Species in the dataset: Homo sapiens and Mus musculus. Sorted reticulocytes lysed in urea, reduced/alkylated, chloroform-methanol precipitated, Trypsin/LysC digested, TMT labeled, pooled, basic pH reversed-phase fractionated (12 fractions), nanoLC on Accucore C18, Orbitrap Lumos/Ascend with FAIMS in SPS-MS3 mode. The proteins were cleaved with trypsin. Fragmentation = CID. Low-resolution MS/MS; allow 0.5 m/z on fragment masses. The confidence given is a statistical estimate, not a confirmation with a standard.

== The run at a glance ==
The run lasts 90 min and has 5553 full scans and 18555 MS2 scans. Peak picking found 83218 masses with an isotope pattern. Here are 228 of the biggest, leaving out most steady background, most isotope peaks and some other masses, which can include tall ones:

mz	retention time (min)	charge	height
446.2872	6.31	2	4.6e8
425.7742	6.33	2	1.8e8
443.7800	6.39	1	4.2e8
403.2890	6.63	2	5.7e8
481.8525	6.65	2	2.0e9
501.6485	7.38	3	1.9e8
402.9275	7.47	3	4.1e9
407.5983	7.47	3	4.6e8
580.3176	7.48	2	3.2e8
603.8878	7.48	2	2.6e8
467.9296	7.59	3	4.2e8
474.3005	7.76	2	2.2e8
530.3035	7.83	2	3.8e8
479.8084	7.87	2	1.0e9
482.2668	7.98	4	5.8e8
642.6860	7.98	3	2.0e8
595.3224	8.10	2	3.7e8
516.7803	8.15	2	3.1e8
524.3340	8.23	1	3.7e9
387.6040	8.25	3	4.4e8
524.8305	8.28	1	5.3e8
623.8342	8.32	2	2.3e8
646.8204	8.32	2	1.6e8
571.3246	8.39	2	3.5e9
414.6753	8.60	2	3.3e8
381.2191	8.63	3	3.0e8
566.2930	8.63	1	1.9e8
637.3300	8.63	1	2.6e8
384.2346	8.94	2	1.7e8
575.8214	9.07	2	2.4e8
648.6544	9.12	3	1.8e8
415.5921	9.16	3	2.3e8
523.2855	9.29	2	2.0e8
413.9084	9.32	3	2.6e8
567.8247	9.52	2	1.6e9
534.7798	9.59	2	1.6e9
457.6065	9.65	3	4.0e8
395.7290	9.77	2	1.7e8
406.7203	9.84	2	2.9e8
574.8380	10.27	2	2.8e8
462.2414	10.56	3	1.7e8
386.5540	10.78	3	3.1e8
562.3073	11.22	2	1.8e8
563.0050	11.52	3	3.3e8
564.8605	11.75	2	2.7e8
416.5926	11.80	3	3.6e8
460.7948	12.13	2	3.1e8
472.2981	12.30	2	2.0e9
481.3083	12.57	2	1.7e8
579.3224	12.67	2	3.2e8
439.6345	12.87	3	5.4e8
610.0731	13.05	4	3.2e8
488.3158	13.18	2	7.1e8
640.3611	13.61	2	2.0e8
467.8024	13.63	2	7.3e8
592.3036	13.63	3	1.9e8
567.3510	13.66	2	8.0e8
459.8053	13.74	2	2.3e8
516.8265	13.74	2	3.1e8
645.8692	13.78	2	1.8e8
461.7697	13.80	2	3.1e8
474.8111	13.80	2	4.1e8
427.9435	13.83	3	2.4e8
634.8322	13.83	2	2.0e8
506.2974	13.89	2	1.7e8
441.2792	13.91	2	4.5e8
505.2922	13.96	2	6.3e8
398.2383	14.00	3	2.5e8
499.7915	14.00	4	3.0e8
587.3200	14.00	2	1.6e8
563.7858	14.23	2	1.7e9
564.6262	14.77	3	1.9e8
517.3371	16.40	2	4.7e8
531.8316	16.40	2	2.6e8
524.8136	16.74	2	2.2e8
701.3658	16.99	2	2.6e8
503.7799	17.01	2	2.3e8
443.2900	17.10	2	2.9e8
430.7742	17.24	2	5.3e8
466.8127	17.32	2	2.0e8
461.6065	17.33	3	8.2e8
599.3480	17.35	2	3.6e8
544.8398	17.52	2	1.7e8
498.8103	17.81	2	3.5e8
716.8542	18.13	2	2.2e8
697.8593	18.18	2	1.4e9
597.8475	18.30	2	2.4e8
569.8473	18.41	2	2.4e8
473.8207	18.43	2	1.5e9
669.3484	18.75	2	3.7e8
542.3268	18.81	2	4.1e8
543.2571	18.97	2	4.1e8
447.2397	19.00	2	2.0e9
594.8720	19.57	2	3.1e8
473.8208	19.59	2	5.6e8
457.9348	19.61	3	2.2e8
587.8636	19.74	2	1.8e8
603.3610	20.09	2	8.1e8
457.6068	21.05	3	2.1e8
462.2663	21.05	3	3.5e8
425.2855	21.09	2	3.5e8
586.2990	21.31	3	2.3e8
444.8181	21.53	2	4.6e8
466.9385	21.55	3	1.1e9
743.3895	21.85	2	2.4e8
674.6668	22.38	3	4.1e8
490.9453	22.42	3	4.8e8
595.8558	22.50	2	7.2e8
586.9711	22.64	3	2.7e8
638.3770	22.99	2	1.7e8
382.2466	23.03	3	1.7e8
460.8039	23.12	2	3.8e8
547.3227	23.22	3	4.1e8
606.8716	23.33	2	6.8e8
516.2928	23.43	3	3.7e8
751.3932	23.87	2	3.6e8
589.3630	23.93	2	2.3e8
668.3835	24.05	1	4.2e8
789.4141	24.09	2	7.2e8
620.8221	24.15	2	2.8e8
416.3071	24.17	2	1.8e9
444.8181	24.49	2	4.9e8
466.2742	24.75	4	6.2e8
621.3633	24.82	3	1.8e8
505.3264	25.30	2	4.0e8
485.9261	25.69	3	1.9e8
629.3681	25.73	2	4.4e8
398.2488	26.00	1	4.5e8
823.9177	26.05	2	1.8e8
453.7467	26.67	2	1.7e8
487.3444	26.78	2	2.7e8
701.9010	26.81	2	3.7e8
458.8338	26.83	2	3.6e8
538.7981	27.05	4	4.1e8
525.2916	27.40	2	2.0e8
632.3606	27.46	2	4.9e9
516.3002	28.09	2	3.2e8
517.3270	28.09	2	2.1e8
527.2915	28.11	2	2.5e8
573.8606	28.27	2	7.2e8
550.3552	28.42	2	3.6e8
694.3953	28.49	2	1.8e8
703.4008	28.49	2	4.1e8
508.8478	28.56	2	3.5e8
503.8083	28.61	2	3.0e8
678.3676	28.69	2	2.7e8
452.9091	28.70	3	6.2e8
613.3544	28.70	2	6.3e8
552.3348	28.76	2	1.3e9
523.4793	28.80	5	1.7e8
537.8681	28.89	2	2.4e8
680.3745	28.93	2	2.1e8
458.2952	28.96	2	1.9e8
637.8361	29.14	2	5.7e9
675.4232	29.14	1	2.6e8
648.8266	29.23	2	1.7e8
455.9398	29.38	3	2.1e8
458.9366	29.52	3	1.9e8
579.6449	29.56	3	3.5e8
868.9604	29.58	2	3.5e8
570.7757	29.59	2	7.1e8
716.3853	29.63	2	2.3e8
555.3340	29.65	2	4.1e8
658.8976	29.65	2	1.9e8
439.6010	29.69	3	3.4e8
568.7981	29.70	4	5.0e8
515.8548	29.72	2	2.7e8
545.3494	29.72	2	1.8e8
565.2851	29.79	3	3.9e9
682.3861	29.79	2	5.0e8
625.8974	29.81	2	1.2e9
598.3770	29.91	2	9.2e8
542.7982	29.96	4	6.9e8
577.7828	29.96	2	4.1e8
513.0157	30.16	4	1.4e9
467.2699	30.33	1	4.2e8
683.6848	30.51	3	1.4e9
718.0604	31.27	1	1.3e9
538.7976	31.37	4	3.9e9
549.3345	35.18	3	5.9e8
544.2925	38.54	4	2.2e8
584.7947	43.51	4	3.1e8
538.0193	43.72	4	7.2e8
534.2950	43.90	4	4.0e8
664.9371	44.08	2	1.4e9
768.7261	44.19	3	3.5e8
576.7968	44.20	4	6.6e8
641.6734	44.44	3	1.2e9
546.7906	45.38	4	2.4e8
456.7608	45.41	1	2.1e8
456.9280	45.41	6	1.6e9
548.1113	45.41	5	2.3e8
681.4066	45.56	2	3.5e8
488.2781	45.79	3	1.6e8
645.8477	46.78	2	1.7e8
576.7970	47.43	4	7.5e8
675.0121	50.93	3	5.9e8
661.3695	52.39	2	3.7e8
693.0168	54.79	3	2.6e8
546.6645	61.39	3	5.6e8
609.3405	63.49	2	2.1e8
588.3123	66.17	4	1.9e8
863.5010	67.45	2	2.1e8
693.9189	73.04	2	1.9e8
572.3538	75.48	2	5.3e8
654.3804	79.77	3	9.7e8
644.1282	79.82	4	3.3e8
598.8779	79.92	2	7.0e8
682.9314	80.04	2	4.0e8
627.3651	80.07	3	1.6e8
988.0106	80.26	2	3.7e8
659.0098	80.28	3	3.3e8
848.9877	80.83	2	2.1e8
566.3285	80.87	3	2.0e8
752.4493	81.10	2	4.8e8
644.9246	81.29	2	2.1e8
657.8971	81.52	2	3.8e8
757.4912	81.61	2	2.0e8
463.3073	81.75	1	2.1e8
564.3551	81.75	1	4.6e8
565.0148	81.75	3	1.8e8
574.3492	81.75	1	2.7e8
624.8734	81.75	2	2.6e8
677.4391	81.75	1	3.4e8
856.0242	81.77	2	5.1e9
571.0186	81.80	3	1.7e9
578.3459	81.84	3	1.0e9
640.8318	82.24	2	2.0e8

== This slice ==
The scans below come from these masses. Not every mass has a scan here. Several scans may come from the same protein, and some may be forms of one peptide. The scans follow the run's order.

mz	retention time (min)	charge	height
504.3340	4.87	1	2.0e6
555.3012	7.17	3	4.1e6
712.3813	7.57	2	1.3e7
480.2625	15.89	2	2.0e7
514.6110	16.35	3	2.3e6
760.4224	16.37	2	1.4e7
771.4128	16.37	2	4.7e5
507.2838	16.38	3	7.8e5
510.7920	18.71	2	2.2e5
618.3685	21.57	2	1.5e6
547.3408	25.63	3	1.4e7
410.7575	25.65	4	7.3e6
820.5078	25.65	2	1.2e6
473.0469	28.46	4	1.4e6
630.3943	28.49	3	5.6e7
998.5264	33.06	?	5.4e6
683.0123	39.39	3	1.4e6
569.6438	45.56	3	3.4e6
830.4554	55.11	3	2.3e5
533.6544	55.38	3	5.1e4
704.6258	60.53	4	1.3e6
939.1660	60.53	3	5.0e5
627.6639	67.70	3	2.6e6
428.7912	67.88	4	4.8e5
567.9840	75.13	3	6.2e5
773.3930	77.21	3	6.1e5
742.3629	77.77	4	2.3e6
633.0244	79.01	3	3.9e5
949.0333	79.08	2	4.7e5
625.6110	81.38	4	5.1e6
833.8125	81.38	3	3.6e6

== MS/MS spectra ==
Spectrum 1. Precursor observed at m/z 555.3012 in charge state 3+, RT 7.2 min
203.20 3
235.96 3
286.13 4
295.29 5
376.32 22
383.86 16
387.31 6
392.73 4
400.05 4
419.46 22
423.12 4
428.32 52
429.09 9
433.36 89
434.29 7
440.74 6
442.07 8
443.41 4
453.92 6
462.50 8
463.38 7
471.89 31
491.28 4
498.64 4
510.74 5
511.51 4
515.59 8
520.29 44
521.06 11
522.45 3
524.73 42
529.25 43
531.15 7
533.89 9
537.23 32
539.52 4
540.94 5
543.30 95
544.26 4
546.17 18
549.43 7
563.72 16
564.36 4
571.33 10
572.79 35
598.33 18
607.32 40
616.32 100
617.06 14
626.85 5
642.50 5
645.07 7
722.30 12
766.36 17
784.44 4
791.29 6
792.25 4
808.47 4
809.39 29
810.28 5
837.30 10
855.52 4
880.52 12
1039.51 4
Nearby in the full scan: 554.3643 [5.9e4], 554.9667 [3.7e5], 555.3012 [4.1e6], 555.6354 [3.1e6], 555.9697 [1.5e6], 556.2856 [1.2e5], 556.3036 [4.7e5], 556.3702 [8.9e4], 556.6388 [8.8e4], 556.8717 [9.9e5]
Assigned peaks: y1 at 376.32, b5-18^2+ at 383.86, b5^2+ at 392.73, b6-18^2+ at 419.46, b6^2+ at 428.32, y2 at 433.36, y2 M+1 at 434.29, y7^2+ at 440.74, b7^2+ at 471.89, y3 at 520.29, y9^2+ at 524.73, b8^2+ at 529.25, b9-18^2+ at 563.72, b9^2+ at 572.79, b3-18 at 598.33, y4 at 607.32, b3 or b10^2+ at 616.32, y5 at 722.30, b5-18 at 766.36, b5 at 784.44, y6 at 809.39, y6 M+1 at 810.28, b6 at 855.52, y7 at 880.52, b8-18 at 1039.51
Likeliest peptide: EEK[TMT6plex]PAASDSSGK[TMT6plex], probability 0.99
From: TFG protein (Tfg, Q9Z1A1)

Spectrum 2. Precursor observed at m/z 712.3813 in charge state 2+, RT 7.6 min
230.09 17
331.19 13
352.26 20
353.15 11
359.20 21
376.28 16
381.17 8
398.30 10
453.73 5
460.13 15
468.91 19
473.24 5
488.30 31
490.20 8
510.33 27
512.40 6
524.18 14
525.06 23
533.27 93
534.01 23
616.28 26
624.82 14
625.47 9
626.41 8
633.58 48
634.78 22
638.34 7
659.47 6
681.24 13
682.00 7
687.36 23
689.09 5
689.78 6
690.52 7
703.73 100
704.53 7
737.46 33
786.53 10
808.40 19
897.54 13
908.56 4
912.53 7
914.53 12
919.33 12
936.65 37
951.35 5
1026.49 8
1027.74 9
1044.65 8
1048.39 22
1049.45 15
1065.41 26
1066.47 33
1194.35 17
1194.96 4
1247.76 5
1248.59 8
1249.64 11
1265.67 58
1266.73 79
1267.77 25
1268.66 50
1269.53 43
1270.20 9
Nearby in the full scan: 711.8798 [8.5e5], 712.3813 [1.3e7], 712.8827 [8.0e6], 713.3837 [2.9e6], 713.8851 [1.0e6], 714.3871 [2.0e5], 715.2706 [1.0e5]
Assigned peaks: none made
Likeliest peptide: unidentified

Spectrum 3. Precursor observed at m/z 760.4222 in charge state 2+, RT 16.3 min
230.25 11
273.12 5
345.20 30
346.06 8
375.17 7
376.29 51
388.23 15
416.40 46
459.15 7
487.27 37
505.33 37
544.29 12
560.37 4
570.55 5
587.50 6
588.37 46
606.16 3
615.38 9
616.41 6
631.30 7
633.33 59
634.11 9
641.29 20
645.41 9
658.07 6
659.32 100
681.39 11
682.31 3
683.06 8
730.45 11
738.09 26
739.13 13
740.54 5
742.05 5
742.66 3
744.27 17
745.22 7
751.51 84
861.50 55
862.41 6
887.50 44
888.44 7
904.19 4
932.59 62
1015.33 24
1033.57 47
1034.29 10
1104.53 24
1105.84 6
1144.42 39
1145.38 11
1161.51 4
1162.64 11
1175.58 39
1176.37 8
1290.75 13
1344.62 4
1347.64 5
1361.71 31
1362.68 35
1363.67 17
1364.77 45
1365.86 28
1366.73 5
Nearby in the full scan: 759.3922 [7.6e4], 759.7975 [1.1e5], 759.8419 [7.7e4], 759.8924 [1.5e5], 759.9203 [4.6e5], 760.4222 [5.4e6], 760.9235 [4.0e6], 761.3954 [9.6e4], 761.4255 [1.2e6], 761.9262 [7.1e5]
Assigned peaks: b1 at 345.20, y1 at 376.29, a2 at 388.23, b2 at 416.40, a3 at 459.15, b3 at 487.27, y2 at 505.33, a4 at 560.37, b4 or y9^2+ at 588.37, y3-18 at 615.38, a5 at 631.30, y3 at 633.33, b5-18 at 641.29, b5 at 659.32, a6 at 730.45, b6-18 at 740.54, prec-18^2+ at 751.51, y5 at 861.50, y5 M+1 at 862.41, b7 at 887.50, b7 M+1 at 888.44, y6 at 932.59, y7 at 1033.57, y8 at 1104.53, b9 at 1144.42, b9 M+1 at 1145.38, y9 at 1175.58
Likeliest peptide: [TMT6plex]-DAATAVEQEK[TMT6plex], probability 0.99
From: BAG family molecular chaperone regulator 2 (Bag2, Q91YN9)

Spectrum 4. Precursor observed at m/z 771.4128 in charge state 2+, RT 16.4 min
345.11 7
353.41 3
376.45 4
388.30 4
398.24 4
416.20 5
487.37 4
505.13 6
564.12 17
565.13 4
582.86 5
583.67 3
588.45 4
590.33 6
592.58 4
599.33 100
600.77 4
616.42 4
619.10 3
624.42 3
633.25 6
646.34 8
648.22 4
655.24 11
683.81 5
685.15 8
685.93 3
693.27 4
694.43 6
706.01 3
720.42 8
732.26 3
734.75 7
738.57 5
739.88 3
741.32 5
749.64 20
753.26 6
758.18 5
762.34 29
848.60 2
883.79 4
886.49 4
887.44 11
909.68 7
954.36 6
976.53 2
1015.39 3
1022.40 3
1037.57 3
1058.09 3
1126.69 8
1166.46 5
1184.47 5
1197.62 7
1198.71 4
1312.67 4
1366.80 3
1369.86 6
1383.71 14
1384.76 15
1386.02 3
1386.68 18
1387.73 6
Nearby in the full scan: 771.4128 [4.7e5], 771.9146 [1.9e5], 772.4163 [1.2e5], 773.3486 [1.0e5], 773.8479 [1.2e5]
Against scan 3, this peptide measures about 21.98 Da heavier. Recurring here: that scan's b1, b2, y2 and y3. Moved by the same mass: scan 3's b9 to 1166.46, y6 to 954.36, y9 to 1197.62.
Assigned peaks: b1 at 345.11, a2 at 388.30, b2-18 at 398.24, b2 at 416.20, y2 at 505.13, y8^2+ at 564.12, y9^2+ at 599.33, y3 at 633.25, prec-18^2+ at 762.34, y6 at 954.36, b9 at 1166.46, y9 at 1197.62, y9 M+1 at 1198.71
Likeliest peptide: [TMT6plex]-DAATAVEQEK[TMT6plex], carrying a sodium ion in place of a proton (+21.982 Da) at an undetermined site, probability 0.90
From: BAG family molecular chaperone regulator 2 (Bag2, Q91YN9)

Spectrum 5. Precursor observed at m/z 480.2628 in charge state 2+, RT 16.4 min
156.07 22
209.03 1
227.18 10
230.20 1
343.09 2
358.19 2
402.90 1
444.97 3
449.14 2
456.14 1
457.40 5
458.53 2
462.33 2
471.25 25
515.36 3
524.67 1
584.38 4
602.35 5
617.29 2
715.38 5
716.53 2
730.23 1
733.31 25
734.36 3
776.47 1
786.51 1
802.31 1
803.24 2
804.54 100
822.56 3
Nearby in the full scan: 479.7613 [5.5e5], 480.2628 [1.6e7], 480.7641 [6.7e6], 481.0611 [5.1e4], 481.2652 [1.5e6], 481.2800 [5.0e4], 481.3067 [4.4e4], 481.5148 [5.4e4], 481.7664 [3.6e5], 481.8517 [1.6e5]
Assigned peaks: none made
Likeliest peptide: unknown

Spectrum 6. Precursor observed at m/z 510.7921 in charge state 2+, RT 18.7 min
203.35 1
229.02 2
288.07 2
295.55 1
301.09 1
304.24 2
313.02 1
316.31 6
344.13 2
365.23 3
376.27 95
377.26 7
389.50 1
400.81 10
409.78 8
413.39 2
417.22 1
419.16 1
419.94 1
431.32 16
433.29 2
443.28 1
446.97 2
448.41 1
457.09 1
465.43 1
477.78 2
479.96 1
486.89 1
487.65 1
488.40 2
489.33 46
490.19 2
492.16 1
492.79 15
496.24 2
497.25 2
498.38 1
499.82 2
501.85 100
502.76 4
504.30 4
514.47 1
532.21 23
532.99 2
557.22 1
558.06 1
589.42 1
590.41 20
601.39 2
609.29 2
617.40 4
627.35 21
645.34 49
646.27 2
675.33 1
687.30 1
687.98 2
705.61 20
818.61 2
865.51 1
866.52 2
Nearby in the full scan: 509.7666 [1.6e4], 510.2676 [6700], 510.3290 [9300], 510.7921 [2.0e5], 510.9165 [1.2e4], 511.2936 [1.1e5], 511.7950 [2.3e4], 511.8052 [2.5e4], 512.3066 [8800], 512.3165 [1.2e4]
Assigned peaks: b3 at 316.31, y1 at 376.27, y1 M+1 at 377.26, y5-18^2+ at 400.81, y5^2+ at 409.78, b4 at 431.32, y2 at 489.33, y2 M+1 at 490.19, prec-18^2+ at 501.85, a5 at 504.30, b5 at 532.21, y3 at 590.41, a6 at 617.40, b6-18 at 627.35, b6 at 645.34, b6 M+1 at 646.27, y4 at 705.61
Likeliest peptide: SDLDTLK[TMT6plex], probability 0.95
From: Triokinase/FMN cyclase (Tkfc, Q8VC30) (or a close relative)

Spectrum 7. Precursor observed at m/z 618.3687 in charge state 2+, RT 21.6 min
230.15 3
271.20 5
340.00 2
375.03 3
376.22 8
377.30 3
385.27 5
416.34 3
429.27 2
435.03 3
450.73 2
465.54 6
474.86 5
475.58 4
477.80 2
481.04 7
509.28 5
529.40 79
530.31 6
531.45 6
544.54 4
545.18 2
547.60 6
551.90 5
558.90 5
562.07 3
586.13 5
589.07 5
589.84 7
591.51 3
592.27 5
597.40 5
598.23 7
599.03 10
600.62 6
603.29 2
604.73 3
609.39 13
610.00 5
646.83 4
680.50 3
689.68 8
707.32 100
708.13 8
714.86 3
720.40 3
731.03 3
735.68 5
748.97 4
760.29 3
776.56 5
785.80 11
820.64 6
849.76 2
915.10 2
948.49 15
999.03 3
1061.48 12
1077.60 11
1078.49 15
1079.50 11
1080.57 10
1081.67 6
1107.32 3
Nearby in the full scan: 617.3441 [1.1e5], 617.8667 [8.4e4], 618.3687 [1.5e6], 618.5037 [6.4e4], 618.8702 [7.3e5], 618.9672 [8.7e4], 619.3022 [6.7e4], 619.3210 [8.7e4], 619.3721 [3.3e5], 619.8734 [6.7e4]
Assigned peaks: y2-17 at 271.20, y3 at 416.34, y4 at 529.40, y4 M+1 at 530.31, b3 at 592.27, prec-18^2+ at 609.39, b4 at 707.32, b4 M+1 at 708.13, b6 at 948.49, b7 at 1061.48
Likeliest peptide: K[TMT6plex]FSDIQIR, probability 0.70 or something else, probability 0.30
From: C-1-tetrahydrofolate synthase, cytoplasmic (Mthfd1, Q922D8), if the peptide is right

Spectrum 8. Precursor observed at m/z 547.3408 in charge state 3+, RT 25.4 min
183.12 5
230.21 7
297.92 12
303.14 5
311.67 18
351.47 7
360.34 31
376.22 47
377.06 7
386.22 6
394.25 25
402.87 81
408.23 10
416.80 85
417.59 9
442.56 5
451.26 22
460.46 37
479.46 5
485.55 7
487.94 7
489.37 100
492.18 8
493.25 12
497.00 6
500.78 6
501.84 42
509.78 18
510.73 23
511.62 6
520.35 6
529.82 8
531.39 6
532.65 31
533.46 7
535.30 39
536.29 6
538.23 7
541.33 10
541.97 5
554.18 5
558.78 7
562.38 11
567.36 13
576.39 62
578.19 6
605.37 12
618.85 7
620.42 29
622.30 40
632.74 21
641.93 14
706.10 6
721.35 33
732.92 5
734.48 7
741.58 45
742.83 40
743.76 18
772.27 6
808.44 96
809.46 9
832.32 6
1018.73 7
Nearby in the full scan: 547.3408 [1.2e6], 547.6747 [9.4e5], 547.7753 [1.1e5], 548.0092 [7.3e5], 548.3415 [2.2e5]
Assigned peaks: b3^2+ at 311.67, b4^2+ at 360.34, y1 at 376.22, y1 M+1 at 377.06, b1 at 386.22, b5-17^2+ or b5-18^2+ at 408.23, b5^2+ at 416.80, b6-18^2+ at 451.26, b6^2+ at 460.46, y2 at 489.37, y7^2+ at 509.78, b7^2+ at 510.73, prec-18^3+ at 541.33, b8-18^2+ at 567.36, b8^2+ at 576.39, b3-17 at 605.37, y3 at 620.42, b3 at 622.30, b9^2+ at 632.74, y4 at 721.35, y5 at 808.44, y5 M+1 at 809.46, b5 at 832.32, y7 at 1018.73
Likeliest peptide: [TMT6plex]-RVHPISTMIK[TMT6plex], probability 0.99
From: L-lactate dehydrogenase A chain (Ldha, P06151)

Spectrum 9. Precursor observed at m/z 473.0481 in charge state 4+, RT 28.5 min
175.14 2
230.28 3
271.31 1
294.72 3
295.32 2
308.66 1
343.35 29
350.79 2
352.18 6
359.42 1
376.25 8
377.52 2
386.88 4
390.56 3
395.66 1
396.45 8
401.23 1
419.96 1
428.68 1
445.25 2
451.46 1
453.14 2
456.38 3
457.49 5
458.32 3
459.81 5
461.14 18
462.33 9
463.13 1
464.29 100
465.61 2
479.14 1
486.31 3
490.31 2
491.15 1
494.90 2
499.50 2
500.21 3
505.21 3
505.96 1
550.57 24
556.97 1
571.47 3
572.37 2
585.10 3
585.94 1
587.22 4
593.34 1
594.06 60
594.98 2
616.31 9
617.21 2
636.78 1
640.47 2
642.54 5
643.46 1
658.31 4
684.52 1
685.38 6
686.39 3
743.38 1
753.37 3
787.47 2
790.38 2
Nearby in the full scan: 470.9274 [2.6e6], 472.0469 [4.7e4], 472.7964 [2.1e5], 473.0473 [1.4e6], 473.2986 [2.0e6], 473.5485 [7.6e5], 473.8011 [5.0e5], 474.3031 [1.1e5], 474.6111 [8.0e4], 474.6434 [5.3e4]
Assigned peaks: y4-18^2+ at 343.35, y1 at 376.25, y6^2+ at 459.81, b5^2+ at 486.31, y2 at 505.21, b6^2+ at 550.57, b1 at 587.22, b7^2+ at 594.06, y4-18 at 685.38
Likeliest peptide: [TMT6plex]-K[TMT6plex]ITIGQSPTEK[TMT6plex], probability 0.99
From: C-1-tetrahydrofolate synthase, cytoplasmic (Mthfd1, Q922D8)

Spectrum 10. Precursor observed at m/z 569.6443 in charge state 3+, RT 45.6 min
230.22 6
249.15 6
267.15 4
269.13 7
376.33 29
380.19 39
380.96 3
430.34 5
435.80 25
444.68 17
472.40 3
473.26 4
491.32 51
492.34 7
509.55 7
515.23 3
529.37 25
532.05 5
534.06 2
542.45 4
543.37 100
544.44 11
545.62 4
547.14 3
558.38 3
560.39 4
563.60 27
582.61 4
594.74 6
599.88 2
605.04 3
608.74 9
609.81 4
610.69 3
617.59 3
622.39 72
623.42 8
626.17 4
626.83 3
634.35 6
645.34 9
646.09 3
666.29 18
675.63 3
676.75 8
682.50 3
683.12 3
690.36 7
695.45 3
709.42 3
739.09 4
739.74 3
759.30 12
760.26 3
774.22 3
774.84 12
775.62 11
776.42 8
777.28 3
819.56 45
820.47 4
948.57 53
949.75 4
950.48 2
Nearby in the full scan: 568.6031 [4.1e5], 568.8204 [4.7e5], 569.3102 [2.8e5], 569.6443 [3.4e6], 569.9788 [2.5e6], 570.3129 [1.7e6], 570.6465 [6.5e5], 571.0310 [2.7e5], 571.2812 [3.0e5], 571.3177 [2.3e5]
Assigned peaks: y1 at 376.33, y4^2+ at 380.19, b2 at 430.34, y5-18^2+ at 435.80, y5^2+ at 444.68, y2 at 491.32, y2 M+1 at 492.34, b3 or b7^2+ at 543.37, prec-18^3+ at 563.60, b8^2+ at 608.74, y3 at 622.39, y3 M+1 at 623.42, b9^2+ at 666.29, y4 at 759.30, y4 M+1 at 760.26, b5 at 819.56, b5 M+1 at 820.47, b6 at 948.57, b6 M+1 at 949.75
Likeliest peptide: [TMT6plex]-SIIFEEHMDK[TMT6plex], probability 0.99
From: 3-hydroxyisobutyryl-CoA hydrolase, mitochondrial (Hibch, Q8QZS1)

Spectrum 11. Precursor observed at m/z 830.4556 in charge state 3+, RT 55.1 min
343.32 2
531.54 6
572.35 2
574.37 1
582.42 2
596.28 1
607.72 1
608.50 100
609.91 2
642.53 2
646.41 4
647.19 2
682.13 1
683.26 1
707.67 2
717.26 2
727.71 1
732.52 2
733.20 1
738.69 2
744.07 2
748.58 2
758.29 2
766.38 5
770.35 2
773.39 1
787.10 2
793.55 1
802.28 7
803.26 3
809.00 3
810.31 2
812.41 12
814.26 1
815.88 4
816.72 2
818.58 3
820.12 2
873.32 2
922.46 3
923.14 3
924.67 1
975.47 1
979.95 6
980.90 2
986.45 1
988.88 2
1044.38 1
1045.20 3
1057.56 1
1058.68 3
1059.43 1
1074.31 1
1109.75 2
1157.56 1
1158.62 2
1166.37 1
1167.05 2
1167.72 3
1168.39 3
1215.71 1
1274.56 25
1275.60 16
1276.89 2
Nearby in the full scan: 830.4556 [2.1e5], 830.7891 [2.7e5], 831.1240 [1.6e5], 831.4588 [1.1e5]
Assigned peaks: y4 at 531.54, b7^2+ at 608.50, b4 at 642.53, y5 at 646.41, b13^2+ at 922.46, y9-18 at 1058.68, y11 at 1274.56, y11 M+1 at 1275.60
Likeliest peptide: [TMT6plex]-LGIEK[TMT6plex]TDPTTLTDDEINR, probability 0.99
From: C-1-tetrahydrofolate synthase, cytoplasmic (Mthfd1, Q922D8)

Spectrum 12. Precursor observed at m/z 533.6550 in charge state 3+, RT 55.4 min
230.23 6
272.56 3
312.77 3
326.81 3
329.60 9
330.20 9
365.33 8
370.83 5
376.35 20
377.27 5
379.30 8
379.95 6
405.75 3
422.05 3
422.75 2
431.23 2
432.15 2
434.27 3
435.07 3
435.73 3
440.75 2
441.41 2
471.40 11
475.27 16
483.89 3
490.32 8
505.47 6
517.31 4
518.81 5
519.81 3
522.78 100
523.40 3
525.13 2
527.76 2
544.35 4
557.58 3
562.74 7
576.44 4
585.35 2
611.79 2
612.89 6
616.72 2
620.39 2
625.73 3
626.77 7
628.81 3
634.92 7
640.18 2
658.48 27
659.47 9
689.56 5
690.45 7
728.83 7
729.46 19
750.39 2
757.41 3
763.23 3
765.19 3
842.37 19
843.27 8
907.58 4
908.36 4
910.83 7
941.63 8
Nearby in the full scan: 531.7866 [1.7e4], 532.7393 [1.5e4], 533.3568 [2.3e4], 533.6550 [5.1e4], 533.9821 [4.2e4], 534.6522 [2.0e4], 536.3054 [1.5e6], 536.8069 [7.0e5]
Assigned peaks: y4^2+ at 330.20, y1 at 376.35, y1 M+1 at 377.27, y5^2+ at 379.30, b2 at 471.40, y2 at 475.27, y3 at 544.35, y4 at 658.48, y4 M+1 at 659.47, b4 at 729.46, b6 at 941.63
Likeliest peptide: [TMT6plex]-LQEEIVNS[Dehydrated]VK[TMT6plex], probability 0.90
From: Iron-sulfur clusters transporter ABCB7, mitochondrial (Abcb7, Q61102)

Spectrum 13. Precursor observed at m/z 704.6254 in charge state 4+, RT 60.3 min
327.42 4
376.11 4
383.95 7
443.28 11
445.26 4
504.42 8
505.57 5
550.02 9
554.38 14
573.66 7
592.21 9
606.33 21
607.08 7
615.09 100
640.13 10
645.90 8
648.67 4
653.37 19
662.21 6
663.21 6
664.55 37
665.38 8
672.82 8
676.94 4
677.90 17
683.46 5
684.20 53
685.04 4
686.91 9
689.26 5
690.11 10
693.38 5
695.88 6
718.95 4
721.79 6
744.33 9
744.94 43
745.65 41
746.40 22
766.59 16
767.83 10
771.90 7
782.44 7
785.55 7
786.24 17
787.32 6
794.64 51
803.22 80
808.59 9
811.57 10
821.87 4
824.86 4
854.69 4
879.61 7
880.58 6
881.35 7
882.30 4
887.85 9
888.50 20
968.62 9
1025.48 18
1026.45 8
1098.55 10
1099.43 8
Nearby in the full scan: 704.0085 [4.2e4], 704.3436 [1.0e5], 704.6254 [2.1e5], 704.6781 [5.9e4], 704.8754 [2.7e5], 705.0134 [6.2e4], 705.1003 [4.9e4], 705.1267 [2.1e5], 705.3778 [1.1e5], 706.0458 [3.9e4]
Assigned peaks: y4 at 443.28, b9^2+ at 550.02, b4 at 554.38, y9^2+ at 615.09, y15^3+ at 645.90, b5 at 653.37, y10^2+ at 664.55, y16^3+ at 684.20, b12^2+ at 744.94, b6 at 766.59, b13^2+ at 794.64, y12^2+ at 803.22, y20^3+ at 811.57, y14^2+ at 887.85, y16^2+ at 1025.48, b9 at 1098.55, b9 M+1 at 1099.43
Likeliest peptide: [TMT6plex]-PGAVVIDC[Carbamidomethyl]GINYVPDDTK[TMT6plex]PNGR, probability 0.99
From: C-1-tetrahydrofolate synthase, cytoplasmic (Mthfd1, Q922D8)

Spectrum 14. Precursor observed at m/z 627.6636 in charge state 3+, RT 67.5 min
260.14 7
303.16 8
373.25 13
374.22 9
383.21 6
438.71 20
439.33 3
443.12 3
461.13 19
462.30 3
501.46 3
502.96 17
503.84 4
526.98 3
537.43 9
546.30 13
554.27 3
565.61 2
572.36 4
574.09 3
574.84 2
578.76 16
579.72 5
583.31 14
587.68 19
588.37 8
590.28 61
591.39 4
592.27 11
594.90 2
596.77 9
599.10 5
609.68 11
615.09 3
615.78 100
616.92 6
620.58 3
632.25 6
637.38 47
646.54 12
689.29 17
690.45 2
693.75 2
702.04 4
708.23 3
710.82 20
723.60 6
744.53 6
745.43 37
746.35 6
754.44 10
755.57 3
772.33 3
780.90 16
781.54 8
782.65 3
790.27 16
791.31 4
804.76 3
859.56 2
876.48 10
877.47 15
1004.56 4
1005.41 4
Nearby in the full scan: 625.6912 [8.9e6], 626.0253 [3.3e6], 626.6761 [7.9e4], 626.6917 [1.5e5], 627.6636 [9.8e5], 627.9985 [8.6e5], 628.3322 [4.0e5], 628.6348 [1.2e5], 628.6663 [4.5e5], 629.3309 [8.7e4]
Assigned peaks: y2 at 303.16, b5^2+ at 373.25, y3 at 374.22, y8^2+ at 439.33, y4 at 461.13, y4 M+1 at 462.30, b7^2+ at 502.96, b8-18^2+ at 537.43, b8^2+ at 546.30, y5-18 at 572.36, y5 at 590.28, y5 M+1 at 591.39, b9^2+ at 596.77, b10-18^2+ at 637.38, b10^2+ at 646.54, y6 at 689.29, y6 M+1 at 690.45, b11^2+ at 710.82, b5 at 745.43, b5 M+1 at 746.35, b12^2+ at 754.44, b13-18^2+ at 780.90, y7 or b13^2+ at 790.27, b6 at 876.48, y8 at 877.47, b7 at 1004.56
Likeliest peptide: [TMT6plex]-TVAMLMQSTVESAQR, probability 0.99
From: C-1-tetrahydrofolate synthase, cytoplasmic (Mthfd1, Q922D8)

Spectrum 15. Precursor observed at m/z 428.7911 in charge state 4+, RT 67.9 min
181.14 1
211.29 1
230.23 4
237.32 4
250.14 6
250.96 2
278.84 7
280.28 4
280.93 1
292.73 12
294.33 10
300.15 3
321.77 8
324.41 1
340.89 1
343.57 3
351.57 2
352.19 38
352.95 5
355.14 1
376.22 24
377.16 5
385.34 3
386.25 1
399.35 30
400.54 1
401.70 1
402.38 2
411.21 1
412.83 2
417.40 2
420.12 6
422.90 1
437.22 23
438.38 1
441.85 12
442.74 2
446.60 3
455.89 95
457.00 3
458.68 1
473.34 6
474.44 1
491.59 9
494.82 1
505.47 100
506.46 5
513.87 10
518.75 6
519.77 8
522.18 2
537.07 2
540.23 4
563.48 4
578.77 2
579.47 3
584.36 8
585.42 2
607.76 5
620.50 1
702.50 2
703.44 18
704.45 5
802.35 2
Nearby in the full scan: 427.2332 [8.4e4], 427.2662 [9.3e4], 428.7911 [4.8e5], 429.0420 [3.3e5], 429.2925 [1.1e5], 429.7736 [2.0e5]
Assigned peaks: y2^2+ at 237.32, y3^2+ at 278.84, b1^2+ at 294.33, y4^2+ at 352.19, y1 at 376.22, y1 M+1 at 377.16, b3^2+ at 399.35, b4^2+ at 455.89, y2 at 473.34, y2 M+1 at 474.44, b5^2+ at 505.47, y8^2+ at 563.48, y4 at 703.44, y4 M+1 at 704.45
Likeliest peptide: [TMT6plex]-K[TMT6plex]PLIVFT[Dehydrated]PK[TMT6plex], probability 0.90
From: 2-oxoglutarate dehydrogenase complex component E1 (Ogdh, Q60597)

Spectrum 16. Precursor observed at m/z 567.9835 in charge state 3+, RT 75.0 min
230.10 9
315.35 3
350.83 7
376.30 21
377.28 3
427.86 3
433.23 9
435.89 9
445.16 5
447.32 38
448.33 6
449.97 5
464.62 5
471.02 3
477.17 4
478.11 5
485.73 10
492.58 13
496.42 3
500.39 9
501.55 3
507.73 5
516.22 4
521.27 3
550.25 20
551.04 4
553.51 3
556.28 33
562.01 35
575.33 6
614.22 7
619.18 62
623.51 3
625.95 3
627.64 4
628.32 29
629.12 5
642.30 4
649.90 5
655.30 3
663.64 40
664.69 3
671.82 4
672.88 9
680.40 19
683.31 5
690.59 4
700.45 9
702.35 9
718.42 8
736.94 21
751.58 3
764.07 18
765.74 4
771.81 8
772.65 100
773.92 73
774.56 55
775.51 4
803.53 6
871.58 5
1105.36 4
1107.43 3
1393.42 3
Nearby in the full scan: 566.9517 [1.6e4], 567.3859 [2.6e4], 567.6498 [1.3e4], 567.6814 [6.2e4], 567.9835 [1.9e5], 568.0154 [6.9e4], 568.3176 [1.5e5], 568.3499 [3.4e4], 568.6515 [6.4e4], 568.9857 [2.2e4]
Assigned peaks: a1 at 315.35, y1 at 376.30, y1 M+1 at 377.28, y2 at 447.32, y2 M+1 at 448.33, y7^2+ at 521.27, y8^2+ at 550.25, prec-18^3+ at 562.01, y3 at 575.33, b9-18^2+ at 619.18, y9^2+ at 623.51, b9^2+ at 628.32, b10^2+ at 663.64, y10^2+ at 680.40, b5 at 774.56, b5 M+1 at 775.51
Likeliest peptide: [TMT6plex]-LNFGLAMEQAK[TMT6plex] plus a sodium ion in place of a proton (+21.982 Da), site not determined, probability 0.85 or [TMT6plex]-FPDEK[TMT6plex]AAYFR, probability 0.05
From: Triokinase/FMN cyclase (Tkfc, Q8VC30)

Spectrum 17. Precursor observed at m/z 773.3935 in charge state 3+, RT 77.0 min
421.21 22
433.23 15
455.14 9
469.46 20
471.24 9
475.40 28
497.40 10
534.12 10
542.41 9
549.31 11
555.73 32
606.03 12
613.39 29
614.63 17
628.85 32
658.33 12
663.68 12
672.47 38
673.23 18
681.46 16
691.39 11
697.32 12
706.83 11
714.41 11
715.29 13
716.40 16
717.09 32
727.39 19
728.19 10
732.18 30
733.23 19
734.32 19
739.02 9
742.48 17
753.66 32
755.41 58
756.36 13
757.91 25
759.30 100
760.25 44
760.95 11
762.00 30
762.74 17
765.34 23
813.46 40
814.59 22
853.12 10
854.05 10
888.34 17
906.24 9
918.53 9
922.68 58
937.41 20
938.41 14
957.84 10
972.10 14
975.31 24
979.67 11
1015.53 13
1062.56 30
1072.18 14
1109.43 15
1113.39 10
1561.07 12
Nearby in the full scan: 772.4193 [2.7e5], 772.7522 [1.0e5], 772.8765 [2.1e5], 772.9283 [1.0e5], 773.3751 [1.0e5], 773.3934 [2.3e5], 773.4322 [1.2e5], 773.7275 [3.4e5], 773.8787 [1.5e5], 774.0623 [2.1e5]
Assigned peaks: y3 at 421.21, b2 at 471.24, b3 at 542.41, y4 at 549.31, b10^2+ at 555.73, b4 at 613.39, b11^2+ at 628.85, b12^2+ at 672.47, y12^2+ at 691.39, b13-18^2+ at 706.83, b6 at 727.39, b6 M+1 at 728.19, y6 at 759.30, y6 M+1 at 760.25, y7 at 888.34, b8 at 937.41, b8 M+1 at 938.41, y8 at 975.31, y9 at 1062.56, b10 at 1109.43
Likeliest peptide: [TMT6plex]-LQAAGGPLGDFSSEPLQMDR, probability 0.99
From: DENN domain-containing protein 1A (Dennd1a, Q8K382)

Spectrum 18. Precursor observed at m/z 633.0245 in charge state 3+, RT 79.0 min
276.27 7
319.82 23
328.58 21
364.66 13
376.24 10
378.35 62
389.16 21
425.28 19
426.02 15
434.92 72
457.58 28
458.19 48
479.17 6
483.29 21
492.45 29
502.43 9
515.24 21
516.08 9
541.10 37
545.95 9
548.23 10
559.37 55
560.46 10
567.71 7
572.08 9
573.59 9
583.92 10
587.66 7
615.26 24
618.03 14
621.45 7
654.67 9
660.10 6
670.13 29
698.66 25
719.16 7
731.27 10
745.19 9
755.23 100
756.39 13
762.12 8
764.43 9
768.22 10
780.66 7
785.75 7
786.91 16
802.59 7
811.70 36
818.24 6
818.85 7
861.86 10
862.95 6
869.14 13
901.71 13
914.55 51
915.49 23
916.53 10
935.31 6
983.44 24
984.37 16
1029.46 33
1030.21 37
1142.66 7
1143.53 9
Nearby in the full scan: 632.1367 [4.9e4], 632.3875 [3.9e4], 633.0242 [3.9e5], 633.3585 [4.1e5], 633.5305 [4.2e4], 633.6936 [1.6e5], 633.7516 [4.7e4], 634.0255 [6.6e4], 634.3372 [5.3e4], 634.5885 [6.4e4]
Assigned peaks: y2 at 276.27, b6^2+ at 378.35, y3 at 389.16, b7^2+ at 434.92, y8^2+ at 458.19, b8-18^2+ at 483.29, b8^2+ at 492.45, y4 at 502.43, y9^2+ at 515.24, b9^2+ at 541.10, b4 at 559.37, b4 M+1 at 560.46, y10^2+ at 572.08, y5 at 615.26, y11^2+ at 621.45, y12^2+ at 670.13, b12^2+ at 698.66, b6 or b13^2+ at 755.23, b14-18^2+ at 802.59, b14^2+ at 811.70, b15^2+ at 861.86, y8 at 914.55, y8 M+1 at 915.49, b8 at 983.44, b8 M+1 at 984.37, y9 at 1029.46, y10 at 1142.66
Likeliest peptide: [TMT6plex]-GNASPVLDPSDLILTR, probability 0.99
From: GPN-loop GTPase 1 (Gpn1, Q8VCE2)

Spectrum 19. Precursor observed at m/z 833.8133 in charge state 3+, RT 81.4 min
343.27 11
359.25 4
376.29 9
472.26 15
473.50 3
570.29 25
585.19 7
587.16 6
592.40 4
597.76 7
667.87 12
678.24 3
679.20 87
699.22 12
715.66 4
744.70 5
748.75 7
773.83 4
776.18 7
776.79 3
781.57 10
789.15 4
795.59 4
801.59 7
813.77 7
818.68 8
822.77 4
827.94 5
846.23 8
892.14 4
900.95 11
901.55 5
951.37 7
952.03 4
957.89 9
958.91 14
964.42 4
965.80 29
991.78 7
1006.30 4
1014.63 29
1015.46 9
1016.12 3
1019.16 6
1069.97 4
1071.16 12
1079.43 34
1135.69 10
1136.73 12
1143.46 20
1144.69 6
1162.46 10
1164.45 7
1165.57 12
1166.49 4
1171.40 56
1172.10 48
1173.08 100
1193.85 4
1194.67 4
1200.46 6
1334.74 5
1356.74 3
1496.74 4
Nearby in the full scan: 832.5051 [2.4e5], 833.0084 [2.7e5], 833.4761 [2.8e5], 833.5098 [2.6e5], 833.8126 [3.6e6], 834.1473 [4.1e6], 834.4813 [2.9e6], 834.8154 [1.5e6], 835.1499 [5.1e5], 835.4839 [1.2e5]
Assigned peaks: b1 at 343.27, y1-17 at 359.25, y1 at 376.29, b2 at 472.26, y3 at 570.29, b3 at 585.19, y7^2+ at 667.87, b4 at 699.22, y10-18^2+ at 818.68, y11^2+ at 900.95, y12^2+ at 957.89, b12^2+ at 965.80, b7 or y13^2+ at 1014.63, y14^2+ at 1079.43, b8 at 1165.57, b8 M+1 at 1166.49, y6 at 1171.40, y7 at 1334.74
Likeliest peptide: [TMT6plex]-IEINFPAEYPFK[TMT6plex]PPK[TMT6plex] with a sodium ion in place of a proton (+21.982 Da) (unlocalised), probability 0.90
From: Ubiquitin-conjugating enzyme E2 L3 (Ube2l3, P68037)

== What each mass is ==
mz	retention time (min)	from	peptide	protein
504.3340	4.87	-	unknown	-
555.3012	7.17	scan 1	EEK[TMT6plex]PAASDSSGK[TMT6plex]	Tfg
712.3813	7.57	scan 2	unknown	-
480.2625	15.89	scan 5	unknown	-
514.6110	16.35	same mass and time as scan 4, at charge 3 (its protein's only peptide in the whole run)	[TMT6plex]-DAATAVEQEK[TMT6plex] with a sodium ion in place of a proton (+21.982 Da); the site is not settled	Bag2 (rests on one peptide)
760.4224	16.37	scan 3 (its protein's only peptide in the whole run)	[TMT6plex]-DAATAVEQEK[TMT6plex]	Bag2 (rests on one peptide)
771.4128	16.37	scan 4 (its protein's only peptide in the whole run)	[TMT6plex]-DAATAVEQEK[TMT6plex] and a sodium ion in place of a proton (+21.982 Da), position not fixed by the fragments	Bag2 (rests on one peptide)
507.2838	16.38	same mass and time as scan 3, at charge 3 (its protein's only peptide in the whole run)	[TMT6plex]-DAATAVEQEK[TMT6plex]	Bag2 (rests on one peptide)
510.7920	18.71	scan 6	SDLDTLK[TMT6plex]	Tkfc (or a close relative)
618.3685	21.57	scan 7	K[TMT6plex]FSDIQIR (uncertain)	Mthfd1, if the peptide is right
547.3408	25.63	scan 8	[TMT6plex]-RVHPISTMIK[TMT6plex]	Ldha
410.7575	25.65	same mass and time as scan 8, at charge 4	[TMT6plex]-RVHPISTMIK[TMT6plex]	Ldha
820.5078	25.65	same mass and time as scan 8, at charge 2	[TMT6plex]-RVHPISTMIK[TMT6plex]	Ldha
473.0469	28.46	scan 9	[TMT6plex]-K[TMT6plex]ITIGQSPTEK[TMT6plex]	Mthfd1
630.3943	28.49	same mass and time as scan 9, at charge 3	[TMT6plex]-K[TMT6plex]ITIGQSPTEK[TMT6plex]	Mthfd1
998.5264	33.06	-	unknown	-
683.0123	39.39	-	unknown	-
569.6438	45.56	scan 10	[TMT6plex]-SIIFEEHMDK[TMT6plex]	Hibch
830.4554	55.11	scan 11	[TMT6plex]-LGIEK[TMT6plex]TDPTTLTDDEINR	Mthfd1
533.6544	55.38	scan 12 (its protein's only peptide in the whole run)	[TMT6plex]-LQEEIVNS[Dehydrated]VK[TMT6plex]	Abcb7 (rests on one peptide)
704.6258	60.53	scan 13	[TMT6plex]-PGAVVIDC[Carbamidomethyl]GINYVPDDTK[TMT6plex]PNGR	Mthfd1
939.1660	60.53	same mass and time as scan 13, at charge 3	[TMT6plex]-PGAVVIDC[Carbamidomethyl]GINYVPDDTK[TMT6plex]PNGR	Mthfd1
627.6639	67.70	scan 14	[TMT6plex]-TVAMLMQSTVESAQR	Mthfd1
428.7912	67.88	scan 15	[TMT6plex]-K[TMT6plex]PLIVFT[Dehydrated]PK[TMT6plex]	Ogdh
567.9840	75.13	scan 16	[TMT6plex]-LNFGLAMEQAK[TMT6plex] and a sodium ion in place of a proton (+21.982 Da), position not fixed by the fragments	Tkfc
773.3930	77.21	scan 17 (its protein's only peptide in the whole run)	[TMT6plex]-LQAAGGPLGDFSSEPLQMDR	Dennd1a (rests on one peptide)
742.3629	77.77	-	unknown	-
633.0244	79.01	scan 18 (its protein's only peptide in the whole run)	[TMT6plex]-GNASPVLDPSDLILTR	Gpn1 (rests on one peptide)
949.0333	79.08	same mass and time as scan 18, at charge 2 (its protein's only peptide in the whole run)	[TMT6plex]-GNASPVLDPSDLILTR	Gpn1 (rests on one peptide)
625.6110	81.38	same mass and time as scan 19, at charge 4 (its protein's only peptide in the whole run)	[TMT6plex]-IEINFPAEYPFK[TMT6plex]PPK[TMT6plex] with a sodium ion in place of a proton (+21.982 Da) (unlocalised)	Ube2l3 (rests on one peptide)
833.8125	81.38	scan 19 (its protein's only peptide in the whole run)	[TMT6plex]-IEINFPAEYPFK[TMT6plex]PPK[TMT6plex], carrying a sodium ion in place of a proton (+21.982 Da) at an undetermined site	Ube2l3 (rests on one peptide)

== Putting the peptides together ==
- Scans 6 and 16: 2 peptides of Triokinase/FMN cyclase (Tkfc, Q8VC30). These scans cover residues 40-46 and 116-126 of its 578 residues. 1 of the peptides could also come from a close relative.
- Scans 9, 11, 13 and 14: 4 peptides of C-1-tetrahydrofolate synthase, cytoplasmic (Mthfd1, Q922D8). These scans cover residues 229-250, 279-293, 500-517 and 543-553 of its 935 residues. Scan 7 may belong here too.